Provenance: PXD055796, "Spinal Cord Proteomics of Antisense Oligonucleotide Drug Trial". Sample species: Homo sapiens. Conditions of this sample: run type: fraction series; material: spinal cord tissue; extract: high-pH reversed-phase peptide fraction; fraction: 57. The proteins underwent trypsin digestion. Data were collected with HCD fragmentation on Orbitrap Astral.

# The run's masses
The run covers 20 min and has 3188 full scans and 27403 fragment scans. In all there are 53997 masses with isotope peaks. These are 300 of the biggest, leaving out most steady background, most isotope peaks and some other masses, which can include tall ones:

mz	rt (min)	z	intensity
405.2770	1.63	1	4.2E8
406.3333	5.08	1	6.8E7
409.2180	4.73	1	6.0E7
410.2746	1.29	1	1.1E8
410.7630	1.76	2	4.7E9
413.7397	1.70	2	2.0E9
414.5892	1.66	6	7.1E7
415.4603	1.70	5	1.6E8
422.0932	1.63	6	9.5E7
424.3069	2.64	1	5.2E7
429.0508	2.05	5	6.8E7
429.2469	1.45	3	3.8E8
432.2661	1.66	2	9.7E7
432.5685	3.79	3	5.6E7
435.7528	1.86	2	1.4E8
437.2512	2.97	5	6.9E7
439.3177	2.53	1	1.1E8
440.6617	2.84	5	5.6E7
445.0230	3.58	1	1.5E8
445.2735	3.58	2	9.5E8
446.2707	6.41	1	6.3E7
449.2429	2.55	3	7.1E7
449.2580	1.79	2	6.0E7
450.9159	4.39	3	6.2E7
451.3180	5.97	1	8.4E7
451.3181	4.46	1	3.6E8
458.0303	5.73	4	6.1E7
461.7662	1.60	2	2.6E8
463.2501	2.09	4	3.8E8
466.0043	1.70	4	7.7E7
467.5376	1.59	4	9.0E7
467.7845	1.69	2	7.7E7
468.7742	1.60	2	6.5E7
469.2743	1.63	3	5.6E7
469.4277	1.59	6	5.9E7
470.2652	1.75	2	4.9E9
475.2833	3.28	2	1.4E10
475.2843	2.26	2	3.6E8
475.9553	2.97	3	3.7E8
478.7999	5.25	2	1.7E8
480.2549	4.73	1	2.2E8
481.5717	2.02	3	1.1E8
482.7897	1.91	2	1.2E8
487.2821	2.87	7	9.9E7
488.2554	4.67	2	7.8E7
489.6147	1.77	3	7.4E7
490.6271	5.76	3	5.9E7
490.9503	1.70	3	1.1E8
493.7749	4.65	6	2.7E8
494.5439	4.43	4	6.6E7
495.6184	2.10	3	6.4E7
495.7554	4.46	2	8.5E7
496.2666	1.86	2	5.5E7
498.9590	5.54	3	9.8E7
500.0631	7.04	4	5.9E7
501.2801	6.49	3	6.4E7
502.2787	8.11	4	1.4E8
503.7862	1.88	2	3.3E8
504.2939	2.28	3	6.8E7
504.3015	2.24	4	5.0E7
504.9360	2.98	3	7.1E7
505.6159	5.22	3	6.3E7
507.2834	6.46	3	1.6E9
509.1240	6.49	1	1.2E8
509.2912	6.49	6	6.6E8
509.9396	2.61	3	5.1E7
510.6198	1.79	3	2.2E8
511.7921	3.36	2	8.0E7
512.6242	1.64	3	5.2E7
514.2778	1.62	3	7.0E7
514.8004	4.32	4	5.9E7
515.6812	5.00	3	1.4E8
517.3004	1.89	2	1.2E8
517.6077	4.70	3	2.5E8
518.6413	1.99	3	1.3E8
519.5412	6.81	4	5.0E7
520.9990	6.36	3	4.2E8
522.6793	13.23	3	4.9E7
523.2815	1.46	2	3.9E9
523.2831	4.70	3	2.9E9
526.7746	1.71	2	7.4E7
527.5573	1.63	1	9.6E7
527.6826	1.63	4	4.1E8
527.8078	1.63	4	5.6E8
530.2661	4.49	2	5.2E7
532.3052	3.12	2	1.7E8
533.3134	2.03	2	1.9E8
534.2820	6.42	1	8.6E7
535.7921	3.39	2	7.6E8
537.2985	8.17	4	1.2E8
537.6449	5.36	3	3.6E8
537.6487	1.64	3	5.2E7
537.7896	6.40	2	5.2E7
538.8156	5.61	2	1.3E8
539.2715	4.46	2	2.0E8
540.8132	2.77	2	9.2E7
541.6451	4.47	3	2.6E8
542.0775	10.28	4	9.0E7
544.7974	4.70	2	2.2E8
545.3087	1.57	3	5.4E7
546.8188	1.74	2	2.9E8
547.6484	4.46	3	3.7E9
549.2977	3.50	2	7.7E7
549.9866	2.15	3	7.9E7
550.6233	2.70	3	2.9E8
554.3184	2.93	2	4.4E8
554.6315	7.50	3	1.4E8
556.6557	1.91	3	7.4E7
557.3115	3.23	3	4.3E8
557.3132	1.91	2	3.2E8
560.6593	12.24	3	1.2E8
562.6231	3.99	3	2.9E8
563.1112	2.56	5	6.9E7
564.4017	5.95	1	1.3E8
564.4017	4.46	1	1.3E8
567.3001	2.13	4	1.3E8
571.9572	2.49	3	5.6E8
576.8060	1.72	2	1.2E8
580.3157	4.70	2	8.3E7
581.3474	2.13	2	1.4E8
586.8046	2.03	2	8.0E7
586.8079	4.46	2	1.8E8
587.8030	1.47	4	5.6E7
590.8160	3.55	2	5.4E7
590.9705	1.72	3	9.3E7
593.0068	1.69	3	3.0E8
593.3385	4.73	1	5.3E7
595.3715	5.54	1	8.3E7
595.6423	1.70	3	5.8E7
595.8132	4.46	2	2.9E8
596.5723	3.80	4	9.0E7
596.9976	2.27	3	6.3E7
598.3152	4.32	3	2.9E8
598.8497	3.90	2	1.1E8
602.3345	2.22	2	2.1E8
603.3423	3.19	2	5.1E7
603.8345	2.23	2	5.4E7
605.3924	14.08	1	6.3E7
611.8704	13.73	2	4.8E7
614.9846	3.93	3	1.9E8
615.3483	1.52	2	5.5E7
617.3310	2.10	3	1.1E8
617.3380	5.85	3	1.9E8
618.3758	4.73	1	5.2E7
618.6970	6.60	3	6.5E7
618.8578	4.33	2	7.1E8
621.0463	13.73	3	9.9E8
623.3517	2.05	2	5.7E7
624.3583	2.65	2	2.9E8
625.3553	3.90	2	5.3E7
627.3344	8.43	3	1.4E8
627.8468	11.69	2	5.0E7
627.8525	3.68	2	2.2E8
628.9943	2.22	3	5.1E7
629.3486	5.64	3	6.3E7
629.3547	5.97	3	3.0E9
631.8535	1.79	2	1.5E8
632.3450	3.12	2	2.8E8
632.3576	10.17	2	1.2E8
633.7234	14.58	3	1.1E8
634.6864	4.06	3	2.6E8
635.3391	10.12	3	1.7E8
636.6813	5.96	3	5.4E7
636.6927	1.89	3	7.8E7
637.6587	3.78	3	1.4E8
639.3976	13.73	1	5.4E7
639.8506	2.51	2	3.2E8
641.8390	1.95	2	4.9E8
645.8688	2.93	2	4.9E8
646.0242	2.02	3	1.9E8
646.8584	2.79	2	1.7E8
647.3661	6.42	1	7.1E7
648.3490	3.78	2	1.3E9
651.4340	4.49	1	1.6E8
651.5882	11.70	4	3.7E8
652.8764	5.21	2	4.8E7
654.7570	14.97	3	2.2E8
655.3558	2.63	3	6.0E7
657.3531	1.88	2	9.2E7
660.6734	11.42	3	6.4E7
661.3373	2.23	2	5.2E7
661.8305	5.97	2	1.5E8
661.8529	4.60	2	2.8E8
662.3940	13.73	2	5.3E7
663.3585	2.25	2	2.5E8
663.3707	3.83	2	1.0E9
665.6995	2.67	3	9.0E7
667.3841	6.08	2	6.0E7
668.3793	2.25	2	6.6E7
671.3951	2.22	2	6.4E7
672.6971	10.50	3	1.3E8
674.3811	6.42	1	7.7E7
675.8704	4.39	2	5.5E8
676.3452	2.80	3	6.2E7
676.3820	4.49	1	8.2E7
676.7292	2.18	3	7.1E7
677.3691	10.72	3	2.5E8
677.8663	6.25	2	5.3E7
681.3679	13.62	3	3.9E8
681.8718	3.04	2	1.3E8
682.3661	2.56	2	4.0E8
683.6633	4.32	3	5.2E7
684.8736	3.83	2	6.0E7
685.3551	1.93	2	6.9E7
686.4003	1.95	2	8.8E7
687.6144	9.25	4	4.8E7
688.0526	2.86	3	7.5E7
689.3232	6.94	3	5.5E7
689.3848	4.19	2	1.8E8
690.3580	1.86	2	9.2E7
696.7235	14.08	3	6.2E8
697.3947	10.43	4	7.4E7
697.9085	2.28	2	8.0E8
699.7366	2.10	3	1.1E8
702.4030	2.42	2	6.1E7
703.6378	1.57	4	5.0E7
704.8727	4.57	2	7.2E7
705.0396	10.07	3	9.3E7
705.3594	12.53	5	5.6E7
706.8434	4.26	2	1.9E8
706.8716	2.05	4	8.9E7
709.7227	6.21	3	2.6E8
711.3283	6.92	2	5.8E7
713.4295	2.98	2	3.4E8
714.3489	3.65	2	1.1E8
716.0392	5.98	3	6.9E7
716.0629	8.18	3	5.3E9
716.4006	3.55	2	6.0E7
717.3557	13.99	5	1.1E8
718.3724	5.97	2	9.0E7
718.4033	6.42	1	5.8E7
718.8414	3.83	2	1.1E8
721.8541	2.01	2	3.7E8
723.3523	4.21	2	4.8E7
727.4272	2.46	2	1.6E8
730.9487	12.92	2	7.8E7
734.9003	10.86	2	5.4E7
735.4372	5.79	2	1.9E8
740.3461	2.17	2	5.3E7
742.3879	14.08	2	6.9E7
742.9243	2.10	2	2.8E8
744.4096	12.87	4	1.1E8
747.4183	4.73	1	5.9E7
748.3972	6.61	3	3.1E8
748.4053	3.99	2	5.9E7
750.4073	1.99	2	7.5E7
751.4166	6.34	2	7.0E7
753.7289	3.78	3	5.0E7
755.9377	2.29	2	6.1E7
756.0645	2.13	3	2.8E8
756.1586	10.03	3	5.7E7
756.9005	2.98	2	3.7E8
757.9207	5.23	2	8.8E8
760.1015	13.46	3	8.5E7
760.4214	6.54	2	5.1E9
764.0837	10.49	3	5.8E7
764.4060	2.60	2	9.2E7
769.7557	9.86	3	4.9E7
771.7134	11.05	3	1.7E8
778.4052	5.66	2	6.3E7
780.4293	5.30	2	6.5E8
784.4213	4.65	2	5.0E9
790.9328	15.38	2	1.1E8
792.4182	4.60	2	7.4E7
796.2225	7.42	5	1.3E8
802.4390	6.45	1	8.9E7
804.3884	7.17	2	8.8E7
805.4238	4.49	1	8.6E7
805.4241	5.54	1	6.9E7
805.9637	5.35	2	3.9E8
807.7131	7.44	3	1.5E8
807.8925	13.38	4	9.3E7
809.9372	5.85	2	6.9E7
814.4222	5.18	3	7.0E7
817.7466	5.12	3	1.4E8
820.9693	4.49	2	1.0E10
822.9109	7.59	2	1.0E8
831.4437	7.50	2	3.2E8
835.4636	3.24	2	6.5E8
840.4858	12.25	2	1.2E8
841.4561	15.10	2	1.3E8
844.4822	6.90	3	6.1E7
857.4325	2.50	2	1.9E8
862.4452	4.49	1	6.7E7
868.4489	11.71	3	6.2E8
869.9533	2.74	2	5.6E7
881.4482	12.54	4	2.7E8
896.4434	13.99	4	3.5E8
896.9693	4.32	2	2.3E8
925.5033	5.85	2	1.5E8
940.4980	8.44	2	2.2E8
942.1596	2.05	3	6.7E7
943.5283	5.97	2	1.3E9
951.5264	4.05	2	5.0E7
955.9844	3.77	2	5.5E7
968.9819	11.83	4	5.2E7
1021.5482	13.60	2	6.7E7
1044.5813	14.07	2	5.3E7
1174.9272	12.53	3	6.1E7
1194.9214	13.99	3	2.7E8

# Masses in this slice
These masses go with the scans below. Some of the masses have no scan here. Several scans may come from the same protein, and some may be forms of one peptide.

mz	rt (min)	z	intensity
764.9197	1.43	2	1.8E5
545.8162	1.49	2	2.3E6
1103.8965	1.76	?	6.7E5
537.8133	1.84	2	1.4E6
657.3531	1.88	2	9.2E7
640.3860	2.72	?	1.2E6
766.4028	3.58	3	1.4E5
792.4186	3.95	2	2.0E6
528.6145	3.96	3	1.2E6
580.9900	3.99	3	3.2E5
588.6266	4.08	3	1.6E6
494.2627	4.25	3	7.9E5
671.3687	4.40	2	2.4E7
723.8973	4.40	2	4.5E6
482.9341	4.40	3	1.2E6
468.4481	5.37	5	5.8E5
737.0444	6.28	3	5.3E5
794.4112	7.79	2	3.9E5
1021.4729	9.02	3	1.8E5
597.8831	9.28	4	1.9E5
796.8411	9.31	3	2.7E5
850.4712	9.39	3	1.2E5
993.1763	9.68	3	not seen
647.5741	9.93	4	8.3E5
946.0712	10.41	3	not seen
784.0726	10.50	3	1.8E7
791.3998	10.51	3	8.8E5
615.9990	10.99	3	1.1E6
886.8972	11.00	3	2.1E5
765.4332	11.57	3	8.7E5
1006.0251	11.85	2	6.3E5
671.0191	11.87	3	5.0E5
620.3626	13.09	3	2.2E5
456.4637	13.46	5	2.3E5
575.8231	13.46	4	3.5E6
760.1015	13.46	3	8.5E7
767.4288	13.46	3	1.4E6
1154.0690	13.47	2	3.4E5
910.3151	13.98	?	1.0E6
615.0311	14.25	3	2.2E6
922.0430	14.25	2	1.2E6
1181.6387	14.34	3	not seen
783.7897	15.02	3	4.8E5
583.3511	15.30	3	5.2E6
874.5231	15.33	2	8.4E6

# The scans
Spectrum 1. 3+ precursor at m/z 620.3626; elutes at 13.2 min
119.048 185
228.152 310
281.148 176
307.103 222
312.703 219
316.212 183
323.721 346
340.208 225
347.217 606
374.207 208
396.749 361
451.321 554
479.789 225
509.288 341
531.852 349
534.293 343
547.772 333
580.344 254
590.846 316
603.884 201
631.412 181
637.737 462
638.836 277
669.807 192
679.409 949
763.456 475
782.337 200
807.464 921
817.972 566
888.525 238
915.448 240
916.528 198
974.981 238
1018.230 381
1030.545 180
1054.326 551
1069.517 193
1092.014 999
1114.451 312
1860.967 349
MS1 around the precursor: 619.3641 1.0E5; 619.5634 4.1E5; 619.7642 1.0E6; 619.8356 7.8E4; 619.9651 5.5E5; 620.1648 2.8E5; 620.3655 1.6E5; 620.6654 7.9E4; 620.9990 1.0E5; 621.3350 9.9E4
Annotation: 451.321 (y1 +K[+304.2071]); 679.409 (y3 +PM); 340.208 (y3(2+)); 396.749 (y4(2+) +L); 580.344 (b2 +[+304.2071]-QF); 807.464 (b4 +IN); 374.207 (internal-LM[+15.9949]L)
Putative IDs:
* [+304.2071]-QFINLM[+15.9949]LPMK[+304.2071], 0.99
Source protein: DNA-dependent protein kinase catalytic subunit (PRKDC, P78527)

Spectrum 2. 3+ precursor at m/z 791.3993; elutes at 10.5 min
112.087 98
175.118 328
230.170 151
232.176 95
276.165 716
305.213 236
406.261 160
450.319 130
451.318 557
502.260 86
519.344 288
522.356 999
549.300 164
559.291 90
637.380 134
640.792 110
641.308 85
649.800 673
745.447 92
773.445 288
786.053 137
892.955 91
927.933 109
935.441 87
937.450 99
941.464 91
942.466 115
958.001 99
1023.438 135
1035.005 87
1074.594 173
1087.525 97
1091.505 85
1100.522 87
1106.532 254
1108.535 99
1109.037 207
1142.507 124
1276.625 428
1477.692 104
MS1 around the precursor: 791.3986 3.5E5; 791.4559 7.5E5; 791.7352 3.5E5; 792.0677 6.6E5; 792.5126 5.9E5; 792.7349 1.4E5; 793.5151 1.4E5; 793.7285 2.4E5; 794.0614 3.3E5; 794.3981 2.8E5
Annotation: none
Putative IDs: no reliable match

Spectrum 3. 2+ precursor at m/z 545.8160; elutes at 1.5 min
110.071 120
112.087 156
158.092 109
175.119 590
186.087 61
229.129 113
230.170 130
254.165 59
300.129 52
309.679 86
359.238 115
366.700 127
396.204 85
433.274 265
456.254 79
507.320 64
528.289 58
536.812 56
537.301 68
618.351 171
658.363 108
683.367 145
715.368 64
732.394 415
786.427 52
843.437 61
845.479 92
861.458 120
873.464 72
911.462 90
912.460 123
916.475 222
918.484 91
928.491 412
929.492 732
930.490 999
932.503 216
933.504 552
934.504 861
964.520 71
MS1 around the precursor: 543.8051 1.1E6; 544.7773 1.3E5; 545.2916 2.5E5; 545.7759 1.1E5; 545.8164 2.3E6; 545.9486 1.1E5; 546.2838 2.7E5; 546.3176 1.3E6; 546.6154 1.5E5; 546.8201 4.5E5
Annotation: 175.119 (y1 +R); 359.238 (y3 +LA); 658.363 (y8); 433.274 (b2 +[+304.2071]-GA); 732.394 (b7); 845.479 (b8 +L); 158.092 (y1-17); 229.129 (y2-17); 536.812 (precursor-18(2+)); 537.301 (precursor-17(2+)); 186.087 (internal-AGG); 112.087 (imm. R-17)
Putative IDs:
* [+304.2071]-GAGGGGALAR, 0.90
Source protein: Latent-transforming growth factor beta-binding protein 3 (LTBP3, Q9NS15)

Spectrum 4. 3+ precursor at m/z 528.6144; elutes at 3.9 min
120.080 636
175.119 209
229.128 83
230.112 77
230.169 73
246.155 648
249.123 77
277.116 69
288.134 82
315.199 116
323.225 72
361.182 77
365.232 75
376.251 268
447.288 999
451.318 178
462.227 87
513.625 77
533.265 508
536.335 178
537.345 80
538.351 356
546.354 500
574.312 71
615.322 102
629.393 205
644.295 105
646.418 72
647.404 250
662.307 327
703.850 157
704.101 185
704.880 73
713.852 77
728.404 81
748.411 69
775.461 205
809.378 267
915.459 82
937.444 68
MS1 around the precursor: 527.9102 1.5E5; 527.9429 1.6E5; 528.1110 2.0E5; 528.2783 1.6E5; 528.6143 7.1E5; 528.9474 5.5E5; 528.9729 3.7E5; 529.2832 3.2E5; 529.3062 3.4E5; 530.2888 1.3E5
Annotation: 175.119 (y1 +R); 246.155 (y2 +A); 361.182 (y3 +D); 462.227 (y4 +T); 533.265 (y5 +A); 662.307 (y6 +E); 809.378 (y7 +F); 937.444 (y8 +Q); 376.251 (b1 +[+304.2071]-A); 447.288 (b2 +A); 546.354 (b3 +V); 647.404 (b4 +T); 775.461 (b5 +Q); 229.128 (y2-17); 644.295 (y6-18); 629.393 (b4-18); 230.112 (internal-TQ); 249.123 (internal-FE-28); 277.116 (internal-FE); 120.080 (imm. F)
Putative IDs:
* [+304.2071]-AAVTQFEATDAR, 0.99
Source protein: Puromycin-sensitive aminopeptidase-like protein (NPEPPSL1, A6NEC2) (or a close relative)

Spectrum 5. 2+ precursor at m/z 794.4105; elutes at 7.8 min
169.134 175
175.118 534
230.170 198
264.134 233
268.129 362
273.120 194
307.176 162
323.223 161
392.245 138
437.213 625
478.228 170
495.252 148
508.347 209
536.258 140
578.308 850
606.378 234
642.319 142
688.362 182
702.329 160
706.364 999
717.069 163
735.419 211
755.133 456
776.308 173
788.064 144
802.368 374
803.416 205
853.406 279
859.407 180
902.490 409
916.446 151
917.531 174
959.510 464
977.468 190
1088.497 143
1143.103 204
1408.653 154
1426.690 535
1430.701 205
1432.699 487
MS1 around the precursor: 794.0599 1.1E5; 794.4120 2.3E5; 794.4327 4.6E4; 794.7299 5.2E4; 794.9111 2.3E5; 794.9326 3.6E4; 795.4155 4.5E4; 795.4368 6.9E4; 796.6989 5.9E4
Annotation: 175.118 (y1 +R); 437.213 (y3 +FD); 853.406 (y7); 392.245 (b1 +[+304.2071]-S); 606.378 (b3 +LT); 735.419 (b4 +E); 273.120 (y2-17); 917.531 (b6-18)
Putative IDs:
* [+304.2071]-SLTEISTDFDR, 0.99
Source protein: Ubiquitin carboxyl-terminal hydrolase CYLD (CYLD, Q9NQC7)

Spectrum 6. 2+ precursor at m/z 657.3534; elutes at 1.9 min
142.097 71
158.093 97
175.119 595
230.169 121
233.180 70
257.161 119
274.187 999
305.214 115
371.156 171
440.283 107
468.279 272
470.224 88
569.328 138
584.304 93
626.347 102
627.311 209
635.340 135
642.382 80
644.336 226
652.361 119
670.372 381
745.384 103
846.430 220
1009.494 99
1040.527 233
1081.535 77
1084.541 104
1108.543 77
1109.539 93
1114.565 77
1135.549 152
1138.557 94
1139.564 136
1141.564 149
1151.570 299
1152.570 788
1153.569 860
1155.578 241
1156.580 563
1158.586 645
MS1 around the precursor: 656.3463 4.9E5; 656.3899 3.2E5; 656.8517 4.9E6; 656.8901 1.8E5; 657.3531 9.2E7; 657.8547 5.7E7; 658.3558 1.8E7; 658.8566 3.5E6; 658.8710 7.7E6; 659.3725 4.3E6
Annotation: 175.119 (y1 +R); 274.187 (y2 +V); 644.336 (y6); 745.384 (y7 +T); 846.430 (y8 +T); 468.279 (b1 +[+304.2071]-Y); 569.328 (b2 +T); 670.372 (b3 +T); 1040.527 (b7); 158.093 (y1-17); 257.161 (y2-17); 627.311 (y6-17); 652.361 (b3-18); 440.283 (a1); 642.382 (a3); 371.156 (internal-PSGE); 470.224 (internal-PSGEV); 305.214 (intact tag)
Putative IDs:
* [+304.2071]-YTTPSGEVR, 0.99
Source protein: Puromycin-sensitive aminopeptidase-like protein (NPEPPSL1, A6NEC2) (or a close relative)

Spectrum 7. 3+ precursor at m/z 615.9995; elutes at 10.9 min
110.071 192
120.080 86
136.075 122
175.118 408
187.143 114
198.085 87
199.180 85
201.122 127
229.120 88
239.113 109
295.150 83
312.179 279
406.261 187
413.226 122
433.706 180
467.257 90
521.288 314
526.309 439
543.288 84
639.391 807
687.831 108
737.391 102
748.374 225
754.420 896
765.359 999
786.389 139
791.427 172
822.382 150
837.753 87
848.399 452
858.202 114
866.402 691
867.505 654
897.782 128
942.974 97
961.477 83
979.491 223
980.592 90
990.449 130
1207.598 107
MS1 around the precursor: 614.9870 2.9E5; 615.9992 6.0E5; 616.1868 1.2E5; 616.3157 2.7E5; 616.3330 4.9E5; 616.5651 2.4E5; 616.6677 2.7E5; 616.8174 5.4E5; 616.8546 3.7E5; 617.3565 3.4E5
Annotation: 175.118 (y1 +R); 312.179 (y2 +H); 413.226 (y3 +T); 526.309 (y4 +I); 639.391 (y5 +I); 754.420 (y6 +D); 867.505 (y7 +I); 980.592 (y8 +I); 406.261 (b1 +[+304.2071]-T); 521.288 (b2 +D); 765.359 (b4 +ED); 866.402 (b5 +T); 979.491 (b6 +I); 1207.598 (b8 +ID); 295.150 (y2-17); 737.391 (y6-17); 848.399 (b5-18); 961.477 (b6-18); 201.122 (internal-ID-28); 229.120 (internal-ID); 239.113 (internal-TH); 110.071 (imm. H)
Putative IDs:
* [+304.2071]-TDEDTIIDIITHR, 0.99
Source protein: Annexin A6 (ANXA6, P08133)

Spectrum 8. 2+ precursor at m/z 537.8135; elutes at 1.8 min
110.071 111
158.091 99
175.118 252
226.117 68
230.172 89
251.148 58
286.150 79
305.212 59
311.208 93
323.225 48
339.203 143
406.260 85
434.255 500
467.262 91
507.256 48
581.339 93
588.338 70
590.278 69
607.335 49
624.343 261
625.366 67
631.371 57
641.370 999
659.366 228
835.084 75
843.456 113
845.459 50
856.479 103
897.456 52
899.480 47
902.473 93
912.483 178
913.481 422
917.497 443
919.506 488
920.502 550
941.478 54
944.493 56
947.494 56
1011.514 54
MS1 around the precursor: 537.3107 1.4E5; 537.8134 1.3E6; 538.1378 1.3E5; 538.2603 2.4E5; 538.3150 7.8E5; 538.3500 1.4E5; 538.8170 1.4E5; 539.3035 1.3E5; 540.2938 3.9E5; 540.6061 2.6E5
Annotation: 175.118 (y1 +R); 641.370 (y7); 434.255 (b1 +[+304.2071]-E); 659.366 (b4 +PGA); 158.091 (y1-17); 286.150 (y3-17); 624.343 (y7-17); 406.260 (a1); 631.371 (a4); 226.117 (internal-PGA); 339.203 (internal-PGAL); 467.262 (internal-PGALGA); 305.212 (intact tag)
Putative IDs:
* [+304.2071]-EPGALGAR, 0.99
Source protein: Autophagy-related protein 9A (ATG9A, Q7Z3C6) (or a close relative)

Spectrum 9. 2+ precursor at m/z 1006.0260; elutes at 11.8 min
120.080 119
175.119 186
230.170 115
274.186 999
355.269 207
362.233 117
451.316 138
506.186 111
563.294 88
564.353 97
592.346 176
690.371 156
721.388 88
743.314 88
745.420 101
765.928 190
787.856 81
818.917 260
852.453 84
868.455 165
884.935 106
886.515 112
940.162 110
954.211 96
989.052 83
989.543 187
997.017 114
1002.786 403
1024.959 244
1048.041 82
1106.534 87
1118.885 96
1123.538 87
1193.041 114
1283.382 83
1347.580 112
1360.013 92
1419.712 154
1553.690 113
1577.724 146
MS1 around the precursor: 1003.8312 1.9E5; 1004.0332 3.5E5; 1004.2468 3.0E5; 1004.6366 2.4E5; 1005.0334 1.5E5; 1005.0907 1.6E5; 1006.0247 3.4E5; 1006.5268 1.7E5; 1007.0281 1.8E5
Annotation: 175.119 (y1 +R); 274.186 (y2 +V); 1419.712 (y12); 362.233 (b1 +[+304.2071]-G); 592.346 (b3 +MV); 721.388 (b4 +E); 868.455 (b5 +F); 563.294 (y10-18(2+)); 564.353 (a3); 997.017 (precursor-18(2+)); 120.080 (imm. F)
Putative IDs:
* [+304.2071]-GMVEFQEGVELVDVR, 0.99
Source protein: Integrin beta-4 (ITGB4, P16144)

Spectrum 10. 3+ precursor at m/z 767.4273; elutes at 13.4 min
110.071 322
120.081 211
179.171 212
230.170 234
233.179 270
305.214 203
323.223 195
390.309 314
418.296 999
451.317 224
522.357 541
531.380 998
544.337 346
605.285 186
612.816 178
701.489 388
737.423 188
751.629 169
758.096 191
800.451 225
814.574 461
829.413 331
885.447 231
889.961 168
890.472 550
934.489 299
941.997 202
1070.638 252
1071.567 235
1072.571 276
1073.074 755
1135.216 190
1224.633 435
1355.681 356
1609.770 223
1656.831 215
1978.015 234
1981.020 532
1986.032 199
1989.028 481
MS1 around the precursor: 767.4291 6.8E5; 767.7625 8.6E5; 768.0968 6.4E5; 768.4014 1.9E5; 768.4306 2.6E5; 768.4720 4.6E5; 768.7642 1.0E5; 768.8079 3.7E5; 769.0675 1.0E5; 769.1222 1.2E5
Annotation: 451.317 (y1 +K[+304.2071]); 522.357 (y2 +A); 1224.633 (y8); 612.816 (y8(2+)); 1355.681 (y9 +M); 1656.831 (y12 +GLM); 885.447 (y13(2+) +L); 941.997 (y14(2+) +I); 418.296 (b1 +[+304.2071]-L); 531.380 (b2 +I); 701.489 (b4 +LG); 814.574 (b5 +L); 889.961 (b13(2+)); 390.309 (a1); 110.071 (imm. H); 305.214 (intact tag)
Putative IDs:
* [+304.2071]-LILGLMMPPAHYDAK[+304.2071] with a sodium ion in place of a proton (+21.982 Da); the site is not settled, 0.90
Source protein: Annexin A6 (ANXA6, P08133)

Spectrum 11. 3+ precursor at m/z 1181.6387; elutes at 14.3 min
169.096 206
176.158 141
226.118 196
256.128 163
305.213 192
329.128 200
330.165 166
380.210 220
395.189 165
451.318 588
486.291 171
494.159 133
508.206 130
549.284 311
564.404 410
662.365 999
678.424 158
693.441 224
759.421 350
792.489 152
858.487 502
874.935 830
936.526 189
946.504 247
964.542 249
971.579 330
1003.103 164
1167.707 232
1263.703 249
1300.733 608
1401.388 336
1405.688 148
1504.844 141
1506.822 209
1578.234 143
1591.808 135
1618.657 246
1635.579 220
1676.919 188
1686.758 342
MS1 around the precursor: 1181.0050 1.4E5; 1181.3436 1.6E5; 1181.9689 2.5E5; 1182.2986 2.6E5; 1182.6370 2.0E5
Annotation: 451.318 (y1 +K[+304.2071]); 564.404 (y2 +L); 693.441 (y3 +E); 936.526 (y5 +NE); 1263.703 (y8 +DLV); 549.284 (b2 +[+304.2071]-ED); 662.365 (b3 +L); 759.421 (b4 +P); 858.487 (b5 +V); 971.579 (b6 +I); 1300.733 (b9 +TID); 1167.707 (b8-18); 169.096 (internal-PA); 226.118 (internal-PQ); 256.128 (internal-PAS); 330.165 (internal-TID); 305.213 (intact tag)
Putative IDs:
* [+304.2071]-EDLPVITIDPASPQSPESVDLVNEELK[+304.2071], 0.90
Source protein: Sodium/hydrogen exchanger 1 (SLC9A1, P19634)

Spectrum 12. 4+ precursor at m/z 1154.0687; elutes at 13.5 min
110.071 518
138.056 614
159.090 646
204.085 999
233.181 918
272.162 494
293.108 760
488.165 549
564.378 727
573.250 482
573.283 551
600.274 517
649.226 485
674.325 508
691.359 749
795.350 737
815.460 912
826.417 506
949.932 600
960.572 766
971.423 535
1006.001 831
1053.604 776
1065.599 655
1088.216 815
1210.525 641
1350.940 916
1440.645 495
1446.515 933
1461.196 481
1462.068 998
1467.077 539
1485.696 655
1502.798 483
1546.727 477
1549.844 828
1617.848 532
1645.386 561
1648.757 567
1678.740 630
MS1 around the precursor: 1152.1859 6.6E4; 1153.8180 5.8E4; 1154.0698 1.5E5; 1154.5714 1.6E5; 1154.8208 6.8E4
Annotation: 674.325 (y5); 960.572 (b6); 1648.757 (y26-17(2+)); 159.090 (imm. W)
Putative IDs:
* [+304.2071]-ILAETQPELGTWGDGK[+304.2071]GEDELSPEEIQMFEQENQR picked at isotope +1, 0.30
* [+304.2071]-ILAETQPELGTWGDGK[+304.2071]GEDELSPEEIQ[+0.9840]MFEQENQR, 0.20
* something unlisted, 0.50
Deamidation and a 13C precursor both add about 1 Da.
Source protein: Syntaxin-18 (STX18, Q9P2W9), if the peptide is right

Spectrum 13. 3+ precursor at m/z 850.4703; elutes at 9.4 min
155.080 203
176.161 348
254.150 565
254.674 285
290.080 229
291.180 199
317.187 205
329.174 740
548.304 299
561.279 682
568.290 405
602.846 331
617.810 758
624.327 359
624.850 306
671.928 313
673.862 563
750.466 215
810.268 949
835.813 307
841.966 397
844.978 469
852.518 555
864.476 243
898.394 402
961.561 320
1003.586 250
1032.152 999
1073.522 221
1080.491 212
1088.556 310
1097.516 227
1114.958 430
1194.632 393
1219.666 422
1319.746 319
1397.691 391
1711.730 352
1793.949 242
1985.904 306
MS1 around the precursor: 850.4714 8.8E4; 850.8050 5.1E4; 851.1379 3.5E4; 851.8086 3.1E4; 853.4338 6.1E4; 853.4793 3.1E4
Annotation: 254.674 (y2(2+) +GK[+304.2071]); 750.466 (y4 +LE); 317.187 (b3(2+) +[+304.2071]-GRD); 624.327 (b9(2+)); 673.862 (b10(2+) +V)
Putative IDs:
* [+304.2071]-GRDTEAAELVPGVAELEGK[+304.2071], 0.90
Source protein: Periaxin (PRX, Q9BXM0)

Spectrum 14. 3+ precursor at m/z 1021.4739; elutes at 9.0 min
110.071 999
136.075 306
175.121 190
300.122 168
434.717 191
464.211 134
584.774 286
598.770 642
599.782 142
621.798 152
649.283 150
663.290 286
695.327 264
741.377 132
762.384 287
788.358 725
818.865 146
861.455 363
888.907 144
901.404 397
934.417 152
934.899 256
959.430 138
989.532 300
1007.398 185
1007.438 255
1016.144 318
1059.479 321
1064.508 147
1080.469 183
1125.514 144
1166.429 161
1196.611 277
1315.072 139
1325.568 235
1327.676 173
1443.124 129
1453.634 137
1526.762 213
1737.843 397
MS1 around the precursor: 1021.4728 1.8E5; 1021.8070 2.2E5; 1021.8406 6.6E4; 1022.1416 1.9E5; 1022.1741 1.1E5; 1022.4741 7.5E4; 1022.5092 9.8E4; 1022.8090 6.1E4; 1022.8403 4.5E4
Annotation: 175.121 (y1 +R); 762.384 (y7); 861.455 (y8 +V); 1196.611 (y11 +FST); 1737.843 (y16); 1315.072 (y24(2+)); 741.377 (b4); 901.404 (b5 +C[+57.0215]); 1059.479 (b7 +TG); 598.770 (b8(2+) +H); 1325.568 (b9 +E); 663.290 (b9(2+)); 1007.438 (b15(2+)); 300.122 (internal-PDS); 110.071 (imm. H); 136.075 (imm. Y)
Putative IDs:
* [+304.2071]-ESGYC[+57.0215]TGHEPDSLEFSTVGGWVSTR, 0.90
Source protein: Alkyldihydroxyacetonephosphate synthase, peroxisomal (AGPS, O00116)

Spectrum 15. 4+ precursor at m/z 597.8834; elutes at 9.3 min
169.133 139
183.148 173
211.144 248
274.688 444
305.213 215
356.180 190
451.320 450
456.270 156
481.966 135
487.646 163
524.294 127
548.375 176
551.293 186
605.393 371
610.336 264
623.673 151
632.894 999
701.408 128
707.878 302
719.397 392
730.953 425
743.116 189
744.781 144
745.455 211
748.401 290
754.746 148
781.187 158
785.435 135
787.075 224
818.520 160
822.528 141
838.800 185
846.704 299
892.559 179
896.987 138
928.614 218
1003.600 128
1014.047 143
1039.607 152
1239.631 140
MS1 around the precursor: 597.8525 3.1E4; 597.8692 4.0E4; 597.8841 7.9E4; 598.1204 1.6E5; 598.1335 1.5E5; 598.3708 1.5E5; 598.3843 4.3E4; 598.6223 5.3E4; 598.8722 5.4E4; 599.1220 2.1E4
Annotation: 451.320 (y1 +K[+304.2071]); 548.375 (y2 +P); 274.688 (y2(2+)); 605.393 (y3 +G); 928.614 (y6 +PLI); 719.397 (b4); 632.894 (b6(2+) +LK[+304.2071]); 730.953 (b8(2+) +PV); 892.559 (b11(2+) +PLI); 305.213 (intact tag)
Putative IDs:
* [+304.2071]-NVSNLK[+304.2071]PVPLIGPK[+304.2071], 0.90
Source protein: Saccharopine dehydrogenase-like oxidoreductase (SCCPDH, Q8NBX0)

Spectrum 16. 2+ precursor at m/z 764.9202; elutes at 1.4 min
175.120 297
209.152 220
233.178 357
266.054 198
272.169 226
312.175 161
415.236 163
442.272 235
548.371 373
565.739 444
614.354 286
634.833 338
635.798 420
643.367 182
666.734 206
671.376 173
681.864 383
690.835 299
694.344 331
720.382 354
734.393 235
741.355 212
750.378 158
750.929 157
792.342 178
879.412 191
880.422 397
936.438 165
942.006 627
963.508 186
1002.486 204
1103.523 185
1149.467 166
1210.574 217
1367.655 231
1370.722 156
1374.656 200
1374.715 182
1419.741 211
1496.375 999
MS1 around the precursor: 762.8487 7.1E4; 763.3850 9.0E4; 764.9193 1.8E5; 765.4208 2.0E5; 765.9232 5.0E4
Annotation: 548.371 (y2 +PK[+304.2071]); 442.272 (b1 +[+304.2071]-H); 880.422 (b5)
Putative IDs:
* [+304.2071]-HADDHTPK[+304.2071], 0.90
Source protein: Tight junction protein 1 (TJP1, Q07157)

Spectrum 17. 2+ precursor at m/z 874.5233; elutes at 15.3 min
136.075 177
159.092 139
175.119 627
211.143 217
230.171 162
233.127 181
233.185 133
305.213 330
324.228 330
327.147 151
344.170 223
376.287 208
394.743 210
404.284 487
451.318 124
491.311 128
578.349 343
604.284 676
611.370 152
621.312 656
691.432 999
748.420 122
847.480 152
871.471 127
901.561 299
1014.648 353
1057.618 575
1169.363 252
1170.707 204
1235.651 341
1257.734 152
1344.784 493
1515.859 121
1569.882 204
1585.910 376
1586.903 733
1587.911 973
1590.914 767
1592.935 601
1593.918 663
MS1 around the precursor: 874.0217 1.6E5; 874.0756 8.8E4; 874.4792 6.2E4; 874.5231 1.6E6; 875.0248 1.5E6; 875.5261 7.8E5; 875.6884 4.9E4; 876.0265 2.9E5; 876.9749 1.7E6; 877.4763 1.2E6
Annotation: 175.119 (y1 +R); 621.312 (y4 +PYW); 847.480 (y6 +LL); 1057.618 (y8 +PL); 1170.707 (y9 +L); 1257.734 (y10 +S); 1344.784 (y11 +S); 404.284 (b1 +[+304.2071]-V); 491.311 (b2 +S); 578.349 (b3 +S); 691.432 (b4 +L); 901.561 (b6 +PL); 1014.648 (b7 +L); 344.170 (y2-17); 604.284 (y4-17); 376.287 (a1); 211.143 (internal-LP); 324.228 (internal-LPL); 136.075 (imm. Y); 159.092 (imm. W); 305.213 (intact tag)
Putative IDs:
* [+304.2071]-VSSLPLLLPYWR, 0.99
Source protein: Isoamyl acetate-hydrolyzing esterase 1 homolog (IAH1, Q2TAA2)

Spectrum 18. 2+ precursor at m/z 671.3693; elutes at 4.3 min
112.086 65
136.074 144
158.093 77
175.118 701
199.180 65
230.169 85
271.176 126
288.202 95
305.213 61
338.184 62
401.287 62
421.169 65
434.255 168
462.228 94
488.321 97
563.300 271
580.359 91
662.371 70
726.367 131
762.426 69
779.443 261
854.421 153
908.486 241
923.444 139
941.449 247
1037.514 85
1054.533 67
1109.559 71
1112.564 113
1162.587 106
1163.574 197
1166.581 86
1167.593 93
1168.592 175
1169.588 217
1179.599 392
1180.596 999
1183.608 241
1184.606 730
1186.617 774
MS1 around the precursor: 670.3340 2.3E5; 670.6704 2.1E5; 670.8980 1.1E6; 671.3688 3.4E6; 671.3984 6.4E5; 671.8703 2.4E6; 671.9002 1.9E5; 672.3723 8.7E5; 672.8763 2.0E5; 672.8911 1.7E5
Annotation: 175.118 (y1 +R); 288.202 (y2 +I); 401.287 (y3 +L); 488.321 (y4 +S); 779.443 (y6 +YQ); 908.486 (y7 +E); 434.255 (b1 +[+304.2071]-E); 563.300 (b2 +E); 726.367 (b3 +Y); 854.421 (b4 +Q); 941.449 (b5 +S); 1054.533 (b6 +L); 158.093 (y1-17); 271.176 (y2-17); 762.426 (y6-17); 923.444 (b5-18); 1037.514 (b6-17); 662.371 (precursor-18(2+)); 421.169 (internal-EYQ); 112.086 (imm. R-17); 136.074 (imm. Y); 305.213 (intact tag)
Putative IDs:
* [+304.2071]-EEYQSLIR, 0.99
Source protein: Ubiquitin-fold modifier-conjugating enzyme 1 (UFC1, Q9Y3C8)

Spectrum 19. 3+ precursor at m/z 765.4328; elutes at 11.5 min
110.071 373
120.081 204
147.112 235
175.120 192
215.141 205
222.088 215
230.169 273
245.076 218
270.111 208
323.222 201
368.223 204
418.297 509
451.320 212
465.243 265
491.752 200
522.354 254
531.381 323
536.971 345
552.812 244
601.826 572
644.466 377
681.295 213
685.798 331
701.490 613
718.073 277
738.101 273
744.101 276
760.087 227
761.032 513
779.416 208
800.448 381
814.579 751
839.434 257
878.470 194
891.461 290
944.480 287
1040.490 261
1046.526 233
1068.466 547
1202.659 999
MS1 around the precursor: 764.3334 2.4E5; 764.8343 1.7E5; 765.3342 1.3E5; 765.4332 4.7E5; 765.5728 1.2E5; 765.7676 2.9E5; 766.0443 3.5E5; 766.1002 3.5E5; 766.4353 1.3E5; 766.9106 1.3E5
Compared with scan 10, the neutral mass is about 5.98 Da lighter. Recurring here: that scan's b1, b2, b4, b5, y1 and y2.
Annotation: 451.320 (y1 +K[+304.2071]); 522.354 (y2 +A); 800.448 (y4 +YD); 1202.659 (y8); 601.826 (y8(2+)); 418.297 (b1 +[+304.2071]-L); 531.381 (b2 +I); 644.466 (b3 +L); 701.490 (b4 +G); 814.579 (b5 +L); 744.101 (precursor-64(3+)); 681.295 (internal-PPAHYD); 110.071 (imm. H)
Putative IDs:
* [+304.2071]-LILGLMM[+15.9949]PPAHYDAK[+304.2071], 0.55
* [+304.2071]-LILGLM[+15.9949]MPPAHYDAK[+304.2071], 0.45
These differ only in where the modification sits.
Source protein: Annexin A6 (ANXA6, P08133)

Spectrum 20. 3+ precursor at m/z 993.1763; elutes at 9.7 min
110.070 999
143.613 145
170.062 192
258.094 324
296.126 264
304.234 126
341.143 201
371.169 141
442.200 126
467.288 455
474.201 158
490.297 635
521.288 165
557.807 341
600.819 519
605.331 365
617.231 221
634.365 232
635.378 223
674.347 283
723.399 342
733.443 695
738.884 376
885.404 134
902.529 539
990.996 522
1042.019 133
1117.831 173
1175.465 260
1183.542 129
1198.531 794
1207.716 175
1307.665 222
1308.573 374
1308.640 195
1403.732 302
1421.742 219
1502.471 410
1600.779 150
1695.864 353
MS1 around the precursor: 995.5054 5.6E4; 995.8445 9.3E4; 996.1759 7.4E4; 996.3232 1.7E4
Annotation: 490.297 (y4); 605.331 (y5 +D); 521.288 (b2 +[+304.2071]-ES); 634.365 (b3 +I); 733.443 (b4 +V)
Putative IDs:
* [+304.2071]-ESIVVM[+15.9949]ESSFQITEETQIDTTLR picked at isotope +1, 0.50
* something unlisted, 0.50
Source protein: Integrin beta-4 (ITGB4, P16144), if the peptide is right

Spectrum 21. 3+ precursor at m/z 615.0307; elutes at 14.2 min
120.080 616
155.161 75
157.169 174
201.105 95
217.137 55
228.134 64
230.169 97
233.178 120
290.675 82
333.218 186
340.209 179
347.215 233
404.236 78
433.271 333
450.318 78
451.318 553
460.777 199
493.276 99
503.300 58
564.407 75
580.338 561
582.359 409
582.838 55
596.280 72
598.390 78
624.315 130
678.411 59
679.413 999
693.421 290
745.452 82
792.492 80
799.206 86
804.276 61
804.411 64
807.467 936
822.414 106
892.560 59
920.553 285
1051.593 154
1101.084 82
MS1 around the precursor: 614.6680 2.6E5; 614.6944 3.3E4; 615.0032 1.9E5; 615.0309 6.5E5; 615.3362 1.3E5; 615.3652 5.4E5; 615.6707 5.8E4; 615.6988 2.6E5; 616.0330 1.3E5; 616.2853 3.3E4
Relative to scan 1, this peptide measures about 16.00 Da lighter. Recurring here: that scan's b2, b4, y1, y3 and y3(2+).
Annotation: 451.318 (y1 +K[+304.2071]); 582.359 (y2 +M); 679.413 (y3 +P); 340.209 (y3(2+)); 792.492 (y4 +L); 433.271 (b1 +[+304.2071]-Q); 580.338 (b2 +F); 693.421 (b3 +I); 807.467 (b4 +N); 920.553 (b5 +L); 1051.593 (b6 +M); 892.560 (a5); 228.134 (internal-IN); 120.080 (imm. F)
Putative IDs:
* [+304.2071]-QFINLMLPMK[+304.2071], 0.99
Source protein: DNA-dependent protein kinase catalytic subunit (PRKDC, P78527)

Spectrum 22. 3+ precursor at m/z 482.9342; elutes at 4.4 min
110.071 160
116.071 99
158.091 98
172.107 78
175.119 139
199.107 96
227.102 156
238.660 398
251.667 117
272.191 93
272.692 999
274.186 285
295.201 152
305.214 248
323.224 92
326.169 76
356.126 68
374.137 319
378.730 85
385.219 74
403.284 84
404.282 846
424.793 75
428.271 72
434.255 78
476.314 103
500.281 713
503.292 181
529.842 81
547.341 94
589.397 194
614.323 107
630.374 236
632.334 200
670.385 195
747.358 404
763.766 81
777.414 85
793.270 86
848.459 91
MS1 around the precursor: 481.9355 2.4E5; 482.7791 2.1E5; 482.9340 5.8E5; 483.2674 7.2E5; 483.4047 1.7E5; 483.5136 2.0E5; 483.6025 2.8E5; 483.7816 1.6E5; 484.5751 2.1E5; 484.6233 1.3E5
Annotation: 175.119 (y1 +R); 274.186 (y2 +V); 500.281 (y4 +PE); 670.385 (y6 +AV); 404.282 (b1 +[+304.2071]-V); 630.374 (b3 +PE); 777.414 (b4 +M[+15.9949]); 848.459 (b5 +A); 158.091 (y1-17); 385.219 (y3-18); 326.169 (internal-VPE); 356.126 (internal-PEM[+15.9949]-18); 374.137 (internal-PEM[+15.9949]); 305.214 (intact tag)
Putative IDs:
* [+304.2071]-VPEM[+15.9949]AVPEVR, 0.99
Source protein: Periaxin (PRX, Q9BXM0)

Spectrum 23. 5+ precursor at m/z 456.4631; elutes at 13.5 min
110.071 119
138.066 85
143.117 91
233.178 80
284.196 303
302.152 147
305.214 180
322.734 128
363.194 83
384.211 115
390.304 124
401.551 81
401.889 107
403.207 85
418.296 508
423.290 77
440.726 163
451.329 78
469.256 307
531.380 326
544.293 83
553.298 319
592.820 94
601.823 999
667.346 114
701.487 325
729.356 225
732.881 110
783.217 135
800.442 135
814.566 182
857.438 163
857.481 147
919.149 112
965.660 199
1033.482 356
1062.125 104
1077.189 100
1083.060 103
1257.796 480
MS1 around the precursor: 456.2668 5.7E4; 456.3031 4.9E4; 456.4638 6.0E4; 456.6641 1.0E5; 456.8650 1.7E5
Relative to scan 10, the neutral mass is about 21.98 Da lighter. Shared peaks include that scan's b1, b2, b4 and b5. Shifted by that mass, divided by the ion's charge: that scan's y8(2+) to 601.823.
Annotation: 800.442 (y4); 469.256 (y5(2+) +H); 553.298 (y7(2+) +PA); 601.823 (y8(2+) +P); 401.551 (y8(3+)); 667.346 (y9(2+) +M); 418.296 (b1 +[+304.2071]-L); 531.380 (b2 +I); 701.487 (b4 +LG); 814.566 (b5 +L); 544.293 (y7-18(2+)); 592.820 (y8-18(2+)); 390.304 (a1); 284.196 (internal-ILG); 302.152 (internal-GLM); 403.207 (internal-PPAH); 110.071 (imm. H); 305.214 (intact tag); 401.889 (y8(3+) M+1)
Putative IDs:
* [+304.2071]-LILGLMMPPAHYDAK[+304.2071], 0.99
Source protein: Annexin A6 (ANXA6, P08133)

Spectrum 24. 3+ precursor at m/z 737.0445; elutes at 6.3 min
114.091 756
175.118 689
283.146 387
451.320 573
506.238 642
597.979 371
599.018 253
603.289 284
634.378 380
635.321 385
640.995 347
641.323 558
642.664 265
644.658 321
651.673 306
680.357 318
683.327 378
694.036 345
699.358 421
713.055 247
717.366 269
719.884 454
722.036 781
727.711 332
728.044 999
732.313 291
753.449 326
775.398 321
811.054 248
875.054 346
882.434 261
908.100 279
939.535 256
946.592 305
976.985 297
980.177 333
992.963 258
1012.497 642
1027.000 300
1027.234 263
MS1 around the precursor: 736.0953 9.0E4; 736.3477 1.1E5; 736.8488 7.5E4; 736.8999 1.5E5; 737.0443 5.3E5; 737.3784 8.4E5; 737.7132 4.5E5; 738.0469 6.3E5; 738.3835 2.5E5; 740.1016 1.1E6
Annotation: none
Putative IDs: unassigned

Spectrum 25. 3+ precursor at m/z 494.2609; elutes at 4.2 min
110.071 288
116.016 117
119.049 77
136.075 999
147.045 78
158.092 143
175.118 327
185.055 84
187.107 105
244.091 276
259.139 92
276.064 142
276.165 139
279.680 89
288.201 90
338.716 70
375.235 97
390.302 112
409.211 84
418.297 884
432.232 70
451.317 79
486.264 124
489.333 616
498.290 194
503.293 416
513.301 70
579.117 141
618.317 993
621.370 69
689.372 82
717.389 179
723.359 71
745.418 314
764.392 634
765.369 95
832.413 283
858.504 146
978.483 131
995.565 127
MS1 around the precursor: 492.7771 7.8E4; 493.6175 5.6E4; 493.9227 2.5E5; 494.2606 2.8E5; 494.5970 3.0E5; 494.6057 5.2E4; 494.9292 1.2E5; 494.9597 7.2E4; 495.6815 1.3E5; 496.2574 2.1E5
Annotation: 175.118 (y1 +R); 276.165 (y2 +T); 375.235 (y3 +V); 503.293 (y4 +Q); 618.317 (y5 +D); 717.389 (y6 +V); 832.413 (y7 +D); 418.297 (b1 +[+304.2071]-L); 489.333 (b2 +A); 764.392 (b4 +C[+57.0215]D); 978.483 (b6 +VD); 158.092 (y1-17); 259.139 (y2-17); 486.264 (y4-17); 390.302 (a1); 621.370 (a3); 244.091 (internal-DQ); 276.064 (internal-C[+57.0215]D)
Putative IDs:
* [+304.2071]-LAC[+57.0215]DVDQVTR, 0.99
Source protein: DNA-dependent protein kinase catalytic subunit (PRKDC, P78527)

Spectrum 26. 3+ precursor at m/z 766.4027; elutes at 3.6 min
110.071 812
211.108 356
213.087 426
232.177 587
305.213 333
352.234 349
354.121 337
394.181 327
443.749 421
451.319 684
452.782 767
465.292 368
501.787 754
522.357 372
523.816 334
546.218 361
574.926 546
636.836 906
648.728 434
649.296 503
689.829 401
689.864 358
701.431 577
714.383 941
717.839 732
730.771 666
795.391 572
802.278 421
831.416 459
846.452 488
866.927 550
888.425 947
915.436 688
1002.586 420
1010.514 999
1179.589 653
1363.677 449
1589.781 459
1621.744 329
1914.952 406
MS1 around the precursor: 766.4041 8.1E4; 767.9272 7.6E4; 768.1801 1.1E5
Annotation: 451.319 (y1 +K[+304.2071]); 522.357 (y2 +A); 1589.781 (b12); 795.391 (b12(2+)); 888.425 (b14(2+) +AD); 701.431 (b4-17); 915.436 (b15-17(2+)); 305.213 (intact tag)
Putative IDs:
* [+304.2071]-GTVRPAN[+0.9840]DFNPDADAK[+304.2071], 0.20
* [+304.2071]-GTVRPANDFN[+0.9840]PDADAK[+304.2071], 0.10
* something unlisted, 0.70
These differ only in where the modification sits.
Source protein: Annexin A6 (ANXA6, P08133), if the peptide is right

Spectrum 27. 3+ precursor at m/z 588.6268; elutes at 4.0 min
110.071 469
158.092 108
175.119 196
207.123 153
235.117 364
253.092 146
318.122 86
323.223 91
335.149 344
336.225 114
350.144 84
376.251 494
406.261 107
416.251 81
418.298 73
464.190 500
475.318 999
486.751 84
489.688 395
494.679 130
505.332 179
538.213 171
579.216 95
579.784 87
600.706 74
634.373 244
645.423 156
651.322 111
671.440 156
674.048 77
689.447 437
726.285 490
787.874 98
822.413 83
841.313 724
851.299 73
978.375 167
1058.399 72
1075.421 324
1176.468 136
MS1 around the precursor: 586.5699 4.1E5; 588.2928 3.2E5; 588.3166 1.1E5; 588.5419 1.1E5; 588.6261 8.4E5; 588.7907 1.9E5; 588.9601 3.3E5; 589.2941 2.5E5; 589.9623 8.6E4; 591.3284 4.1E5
Annotation: 175.119 (y1 +R); 335.149 (y2 +C[+57.0215]); 464.190 (y3 +E); 579.216 (y4 +D); 726.285 (y5 +F); 841.313 (y6 +D); 978.375 (y7 +H); 489.688 (y7(2+)); 1075.421 (y8 +P); 538.213 (y8(2+)); 1176.468 (y9 +T); 376.251 (b1 +[+304.2071]-A); 475.318 (b2 +V); 689.447 (b4 +IT); 158.092 (y1-17); 318.122 (y2-17); 1058.399 (y8-17); 671.440 (b4-18); 207.123 (internal-PH-28); 235.117 (internal-PH); 253.092 (internal-HD); 350.144 (internal-PHD); 110.071 (imm. H)
Putative IDs:
* [+304.2071]-AVITPHDFDEC[+57.0215]R, 0.99
Source protein: Ceramide transfer protein (CERT1, Q9Y5P4)

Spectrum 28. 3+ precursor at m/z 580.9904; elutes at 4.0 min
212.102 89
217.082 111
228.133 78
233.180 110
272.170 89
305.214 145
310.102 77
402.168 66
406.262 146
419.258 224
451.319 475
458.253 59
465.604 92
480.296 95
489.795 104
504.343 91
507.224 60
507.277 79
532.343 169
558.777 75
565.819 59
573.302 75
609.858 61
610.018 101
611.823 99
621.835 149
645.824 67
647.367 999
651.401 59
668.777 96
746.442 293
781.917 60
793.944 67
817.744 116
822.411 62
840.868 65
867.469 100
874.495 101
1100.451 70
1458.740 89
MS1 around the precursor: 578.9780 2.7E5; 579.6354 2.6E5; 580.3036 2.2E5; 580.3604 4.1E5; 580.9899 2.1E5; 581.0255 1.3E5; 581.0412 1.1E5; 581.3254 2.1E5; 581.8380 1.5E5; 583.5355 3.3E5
Annotation: 451.319 (y1 +K[+304.2071]); 651.401 (y3 +AE); 867.469 (y5 +TD); 419.258 (b1 +[+304.2071]-N); 532.343 (b2 +L); 647.367 (b3 +D); 746.442 (b4 +V); 874.495 (b5 +Q); 504.343 (a2); 217.082 (internal-TD); 228.133 (internal-VQ); 305.214 (intact tag)
Putative IDs:
* [+304.2071]-NLDVQTDAEK[+304.2071], 0.99
Source protein: Neuron navigator 2 (NAV2, Q8IVL1)

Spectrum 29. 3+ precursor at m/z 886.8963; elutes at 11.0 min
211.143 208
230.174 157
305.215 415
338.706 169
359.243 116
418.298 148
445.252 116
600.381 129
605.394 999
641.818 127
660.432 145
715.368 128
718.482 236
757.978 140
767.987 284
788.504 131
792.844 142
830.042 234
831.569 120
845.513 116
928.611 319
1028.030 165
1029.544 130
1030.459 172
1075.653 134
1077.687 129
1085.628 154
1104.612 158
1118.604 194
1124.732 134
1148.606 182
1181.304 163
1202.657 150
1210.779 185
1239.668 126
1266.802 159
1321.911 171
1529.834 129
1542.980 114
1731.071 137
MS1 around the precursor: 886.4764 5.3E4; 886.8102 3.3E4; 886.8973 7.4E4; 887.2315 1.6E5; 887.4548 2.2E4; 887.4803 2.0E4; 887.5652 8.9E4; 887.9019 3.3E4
Annotation: 605.394 (y3 +GPK[+304.2071]); 718.482 (y4 +I); 831.569 (y5 +L); 928.611 (y6 +P); 1124.732 (y8 +PV); 418.298 (b1 +[+304.2071]-L); 788.504 (b4 +R[+0.9840]NV); 767.987 (b8(2+)); 1731.071 (b10 +PV); 1085.628 (b7-17); 660.432 (internal-NLK[+304.2071]); 305.215 (intact tag)
Putative IDs:
* [+304.2071]-LR[+0.9840]NVSNLK[+304.2071]PVPLIGPK[+304.2071], 0.20
* [+304.2071]-LRN[+0.9840]VSNLK[+304.2071]PVPLIGPK[+304.2071], 0.15
* something unlisted, 0.65
These differ only in where the modification sits.
Source protein: Saccharopine dehydrogenase-like oxidoreductase (SCCPDH, Q8NBX0), if the peptide is right

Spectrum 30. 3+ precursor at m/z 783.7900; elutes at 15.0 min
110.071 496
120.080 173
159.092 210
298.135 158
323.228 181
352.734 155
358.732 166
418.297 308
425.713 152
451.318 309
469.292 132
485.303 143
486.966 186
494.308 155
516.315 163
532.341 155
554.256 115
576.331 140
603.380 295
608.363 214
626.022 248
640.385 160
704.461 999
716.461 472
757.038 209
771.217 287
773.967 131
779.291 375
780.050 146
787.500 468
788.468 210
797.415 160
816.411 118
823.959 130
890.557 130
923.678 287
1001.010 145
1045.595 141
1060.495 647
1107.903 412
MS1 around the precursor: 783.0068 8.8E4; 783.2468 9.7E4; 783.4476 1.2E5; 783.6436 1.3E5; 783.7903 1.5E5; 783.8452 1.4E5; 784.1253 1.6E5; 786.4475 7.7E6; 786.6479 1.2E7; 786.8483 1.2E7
Annotation: 451.318 (y1 +K[+304.2071]); 704.461 (y4 +PGV); 352.734 (y4(2+)); 418.297 (b1 +[+304.2071]-L); 532.341 (b2 +N); 603.380 (b3 +A); 716.461 (b4 +L); 787.500 (b5 +A); 159.092 (imm. W)
Putative IDs:
* [+304.2071]-LNALAISVMNQWPGVK[+304.2071], 0.99
Source protein: Sonic hedgehog protein (SHH, Q15465)

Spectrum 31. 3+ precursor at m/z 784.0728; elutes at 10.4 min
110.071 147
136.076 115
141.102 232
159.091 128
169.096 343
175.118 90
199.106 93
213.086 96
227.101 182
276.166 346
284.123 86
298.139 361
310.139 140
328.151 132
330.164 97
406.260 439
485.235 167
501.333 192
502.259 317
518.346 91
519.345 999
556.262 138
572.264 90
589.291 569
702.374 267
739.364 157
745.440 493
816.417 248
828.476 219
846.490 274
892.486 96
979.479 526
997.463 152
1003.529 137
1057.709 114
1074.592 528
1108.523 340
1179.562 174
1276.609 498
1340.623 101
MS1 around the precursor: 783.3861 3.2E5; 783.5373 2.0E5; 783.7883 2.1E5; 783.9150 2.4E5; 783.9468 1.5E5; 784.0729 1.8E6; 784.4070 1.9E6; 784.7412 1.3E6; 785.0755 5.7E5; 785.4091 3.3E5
Annotation: 175.118 (y1 +R); 276.166 (y2 +T); 502.259 (y4 +PE); 589.291 (y5 +S); 702.374 (y6 +I); 816.417 (y7 +N); 979.479 (y8 +Y); 1108.523 (y9 +E); 1179.562 (y10 +A); 1276.609 (y11 +P); 406.260 (b1 +[+304.2071]-T); 519.345 (b2 +L); 745.440 (b4 +PE); 846.490 (b5 +T); 1074.592 (b7 +LD); 485.235 (y4-17); 572.264 (y5-17); 501.333 (b2-18); 828.476 (b5-18); 141.102 (internal-PA-28); 169.096 (internal-PA); 199.106 (internal-PE-28); 213.086 (internal-DP); 227.101 (internal-PE); 284.123 (internal-DPA); 298.139 (internal-PAE); 310.139 (internal-PET-18); 328.151 (internal-PET); 330.164 (internal-TLD); 556.262 (internal-PETLD); 136.076 (imm. Y)
Putative IDs:
* [+304.2071]-TLPETLDPAEYNISPETR, 0.99
Source protein: NADH dehydrogenase [ubiquinone] 1 beta subcomplex subunit 4 (NDUFB4, O95168)

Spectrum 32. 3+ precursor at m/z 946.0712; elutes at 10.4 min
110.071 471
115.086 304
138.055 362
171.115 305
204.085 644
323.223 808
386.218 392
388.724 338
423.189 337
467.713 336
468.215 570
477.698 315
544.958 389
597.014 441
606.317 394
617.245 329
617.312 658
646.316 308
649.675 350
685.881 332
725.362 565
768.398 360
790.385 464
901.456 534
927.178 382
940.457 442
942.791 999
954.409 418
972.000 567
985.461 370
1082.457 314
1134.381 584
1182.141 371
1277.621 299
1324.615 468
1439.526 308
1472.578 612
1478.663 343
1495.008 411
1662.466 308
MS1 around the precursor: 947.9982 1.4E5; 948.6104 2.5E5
Annotation: 606.317 (b3 +[+304.2071]-GED); 954.409 (b6 +GMC[+57.0215]); 1082.457 (b8 +AG)
Putative IDs:
* [+304.2071]-GEDGMC[+57.0215]AGPLAGPALTFDDC[+57.0215]C[+57.0215]C[+57.0215]R picked at isotope +2, 0.60
* something unlisted, 0.40
Source protein: Latent-transforming growth factor beta-binding protein 3 (LTBP3, Q9NS15), if the peptide is right

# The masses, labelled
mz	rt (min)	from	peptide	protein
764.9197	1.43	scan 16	[+304.2071]-HADDHTPK[+304.2071]	TJP1
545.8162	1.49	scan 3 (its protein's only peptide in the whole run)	[+304.2071]-GAGGGGALAR	LTBP3 (rests on one peptide)
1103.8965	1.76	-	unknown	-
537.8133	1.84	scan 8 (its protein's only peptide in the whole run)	[+304.2071]-EPGALGAR	ATG9A (or a close relative) (rests on one peptide)
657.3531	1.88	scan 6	[+304.2071]-YTTPSGEVR	NPEPPSL1 (or a close relative)
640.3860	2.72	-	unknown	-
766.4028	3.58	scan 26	[+304.2071]-GTVRPAN[+0.9840]DFNPDADAK[+304.2071] (only a guess)	ANXA6, if the peptide is right
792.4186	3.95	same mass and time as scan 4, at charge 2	[+304.2071]-AAVTQFEATDAR	NPEPPSL1 (or a close relative)
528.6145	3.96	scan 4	[+304.2071]-AAVTQFEATDAR	NPEPPSL1 (or a close relative)
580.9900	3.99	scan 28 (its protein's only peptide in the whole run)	[+304.2071]-NLDVQTDAEK[+304.2071]	NAV2 (rests on one peptide)
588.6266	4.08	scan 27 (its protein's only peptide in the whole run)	[+304.2071]-AVITPHDFDEC[+57.0215]R	CERT1 (rests on one peptide)
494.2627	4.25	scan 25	[+304.2071]-LAC[+57.0215]DVDQVTR	PRKDC
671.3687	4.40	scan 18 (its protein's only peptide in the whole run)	[+304.2071]-EEYQSLIR	UFC1 (rests on one peptide)
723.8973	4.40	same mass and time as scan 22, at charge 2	[+304.2071]-VPEM[+15.9949]AVPEVR	PRX
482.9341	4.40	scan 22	[+304.2071]-VPEM[+15.9949]AVPEVR	PRX
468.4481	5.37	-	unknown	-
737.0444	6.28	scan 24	unknown	-
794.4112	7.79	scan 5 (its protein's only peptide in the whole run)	[+304.2071]-SLTEISTDFDR	CYLD (rests on one peptide)
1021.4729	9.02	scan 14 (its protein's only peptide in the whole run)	[+304.2071]-ESGYC[+57.0215]TGHEPDSLEFSTVGGWVSTR	AGPS (rests on one peptide)
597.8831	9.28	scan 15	[+304.2071]-NVSNLK[+304.2071]PVPLIGPK[+304.2071]	SCCPDH
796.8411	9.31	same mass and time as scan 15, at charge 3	[+304.2071]-NVSNLK[+304.2071]PVPLIGPK[+304.2071]	SCCPDH
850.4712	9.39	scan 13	[+304.2071]-GRDTEAAELVPGVAELEGK[+304.2071]	PRX
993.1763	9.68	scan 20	[+304.2071]-ESIVVM[+15.9949]ESSFQITEETQIDTTLR picked at isotope +1 (uncertain)	ITGB4, if the peptide is right
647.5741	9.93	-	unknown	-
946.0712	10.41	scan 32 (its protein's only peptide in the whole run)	[+304.2071]-GEDGMC[+57.0215]AGPLAGPALTFDDC[+57.0215]C[+57.0215]C[+57.0215]R picked at isotope +2 (uncertain)	LTBP3, if the peptide is right (rests on one peptide)
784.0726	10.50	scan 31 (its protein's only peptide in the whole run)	[+304.2071]-TLPETLDPAEYNISPETR	NDUFB4 (rests on one peptide)
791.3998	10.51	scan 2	unknown	-
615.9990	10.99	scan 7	[+304.2071]-TDEDTIIDIITHR	ANXA6
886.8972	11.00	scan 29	[+304.2071]-LR[+0.9840]NVSNLK[+304.2071]PVPLIGPK[+304.2071] (only a guess)	SCCPDH, if the peptide is right
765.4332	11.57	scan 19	[+304.2071]-LILGLMM[+15.9949]PPAHYDAK[+304.2071] (site uncertain)	ANXA6
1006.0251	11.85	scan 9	[+304.2071]-GMVEFQEGVELVDVR	ITGB4
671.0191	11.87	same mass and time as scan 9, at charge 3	[+304.2071]-GMVEFQEGVELVDVR	ITGB4
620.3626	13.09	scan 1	[+304.2071]-QFINLM[+15.9949]LPMK[+304.2071]	PRKDC
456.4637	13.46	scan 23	[+304.2071]-LILGLMMPPAHYDAK[+304.2071]	ANXA6
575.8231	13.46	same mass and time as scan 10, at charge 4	[+304.2071]-LILGLMMPPAHYDAK[+304.2071] + a sodium ion in place of a proton (+21.982 Da) (site open)	ANXA6
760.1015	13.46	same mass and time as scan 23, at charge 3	[+304.2071]-LILGLMMPPAHYDAK[+304.2071]	ANXA6
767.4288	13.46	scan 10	[+304.2071]-LILGLMMPPAHYDAK[+304.2071] and a sodium ion in place of a proton (+21.982 Da), position not fixed by the fragments	ANXA6
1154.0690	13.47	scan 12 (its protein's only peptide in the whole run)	[+304.2071]-ILAETQPELGTWGDGK[+304.2071]GEDELSPEEIQMFEQENQR picked at isotope +1 (only a guess)	STX18, if the peptide is right (rests on one peptide)
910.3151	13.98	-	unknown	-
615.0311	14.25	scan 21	[+304.2071]-QFINLMLPMK[+304.2071]	PRKDC
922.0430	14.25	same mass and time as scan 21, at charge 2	[+304.2071]-QFINLMLPMK[+304.2071]	PRKDC
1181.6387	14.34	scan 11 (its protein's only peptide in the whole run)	[+304.2071]-EDLPVITIDPASPQSPESVDLVNEELK[+304.2071]	SLC9A1 (rests on one peptide)
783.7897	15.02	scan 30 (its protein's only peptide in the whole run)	[+304.2071]-LNALAISVMNQWPGVK[+304.2071]	SHH (rests on one peptide)
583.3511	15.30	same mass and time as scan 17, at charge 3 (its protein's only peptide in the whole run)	[+304.2071]-VSSLPLLLPYWR	IAH1 (rests on one peptide)
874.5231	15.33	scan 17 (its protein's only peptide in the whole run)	[+304.2071]-VSSLPLLLPYWR	IAH1 (rests on one peptide)

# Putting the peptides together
- Scans 1, 21 and 25: 2 peptides of DNA-dependent protein kinase catalytic subunit (PRKDC, P78527). These scans cover residues 972-981 and 3966-3975 of its 4128 residues.
- Scans 4 and 6: 2 peptides of Puromycin-sensitive aminopeptidase-like protein (NPEPPSL1, A6NEC2). These scans cover residues 164-172 and 174-185 of its 478 residues. Each could also come from a close relative.
- Scans 7, 10, 19 and 23: 2 peptides of Annexin A6 (ANXA6, P08133). These scans cover residues 381-393 and 428-442 of its 673 residues. Scan 26 may belong here too.
- Scans 13 and 22: 2 peptides of Periaxin (PRX, Q9BXM0). These scans cover residues 481-490 and 1030-1048 of its 1461 residues.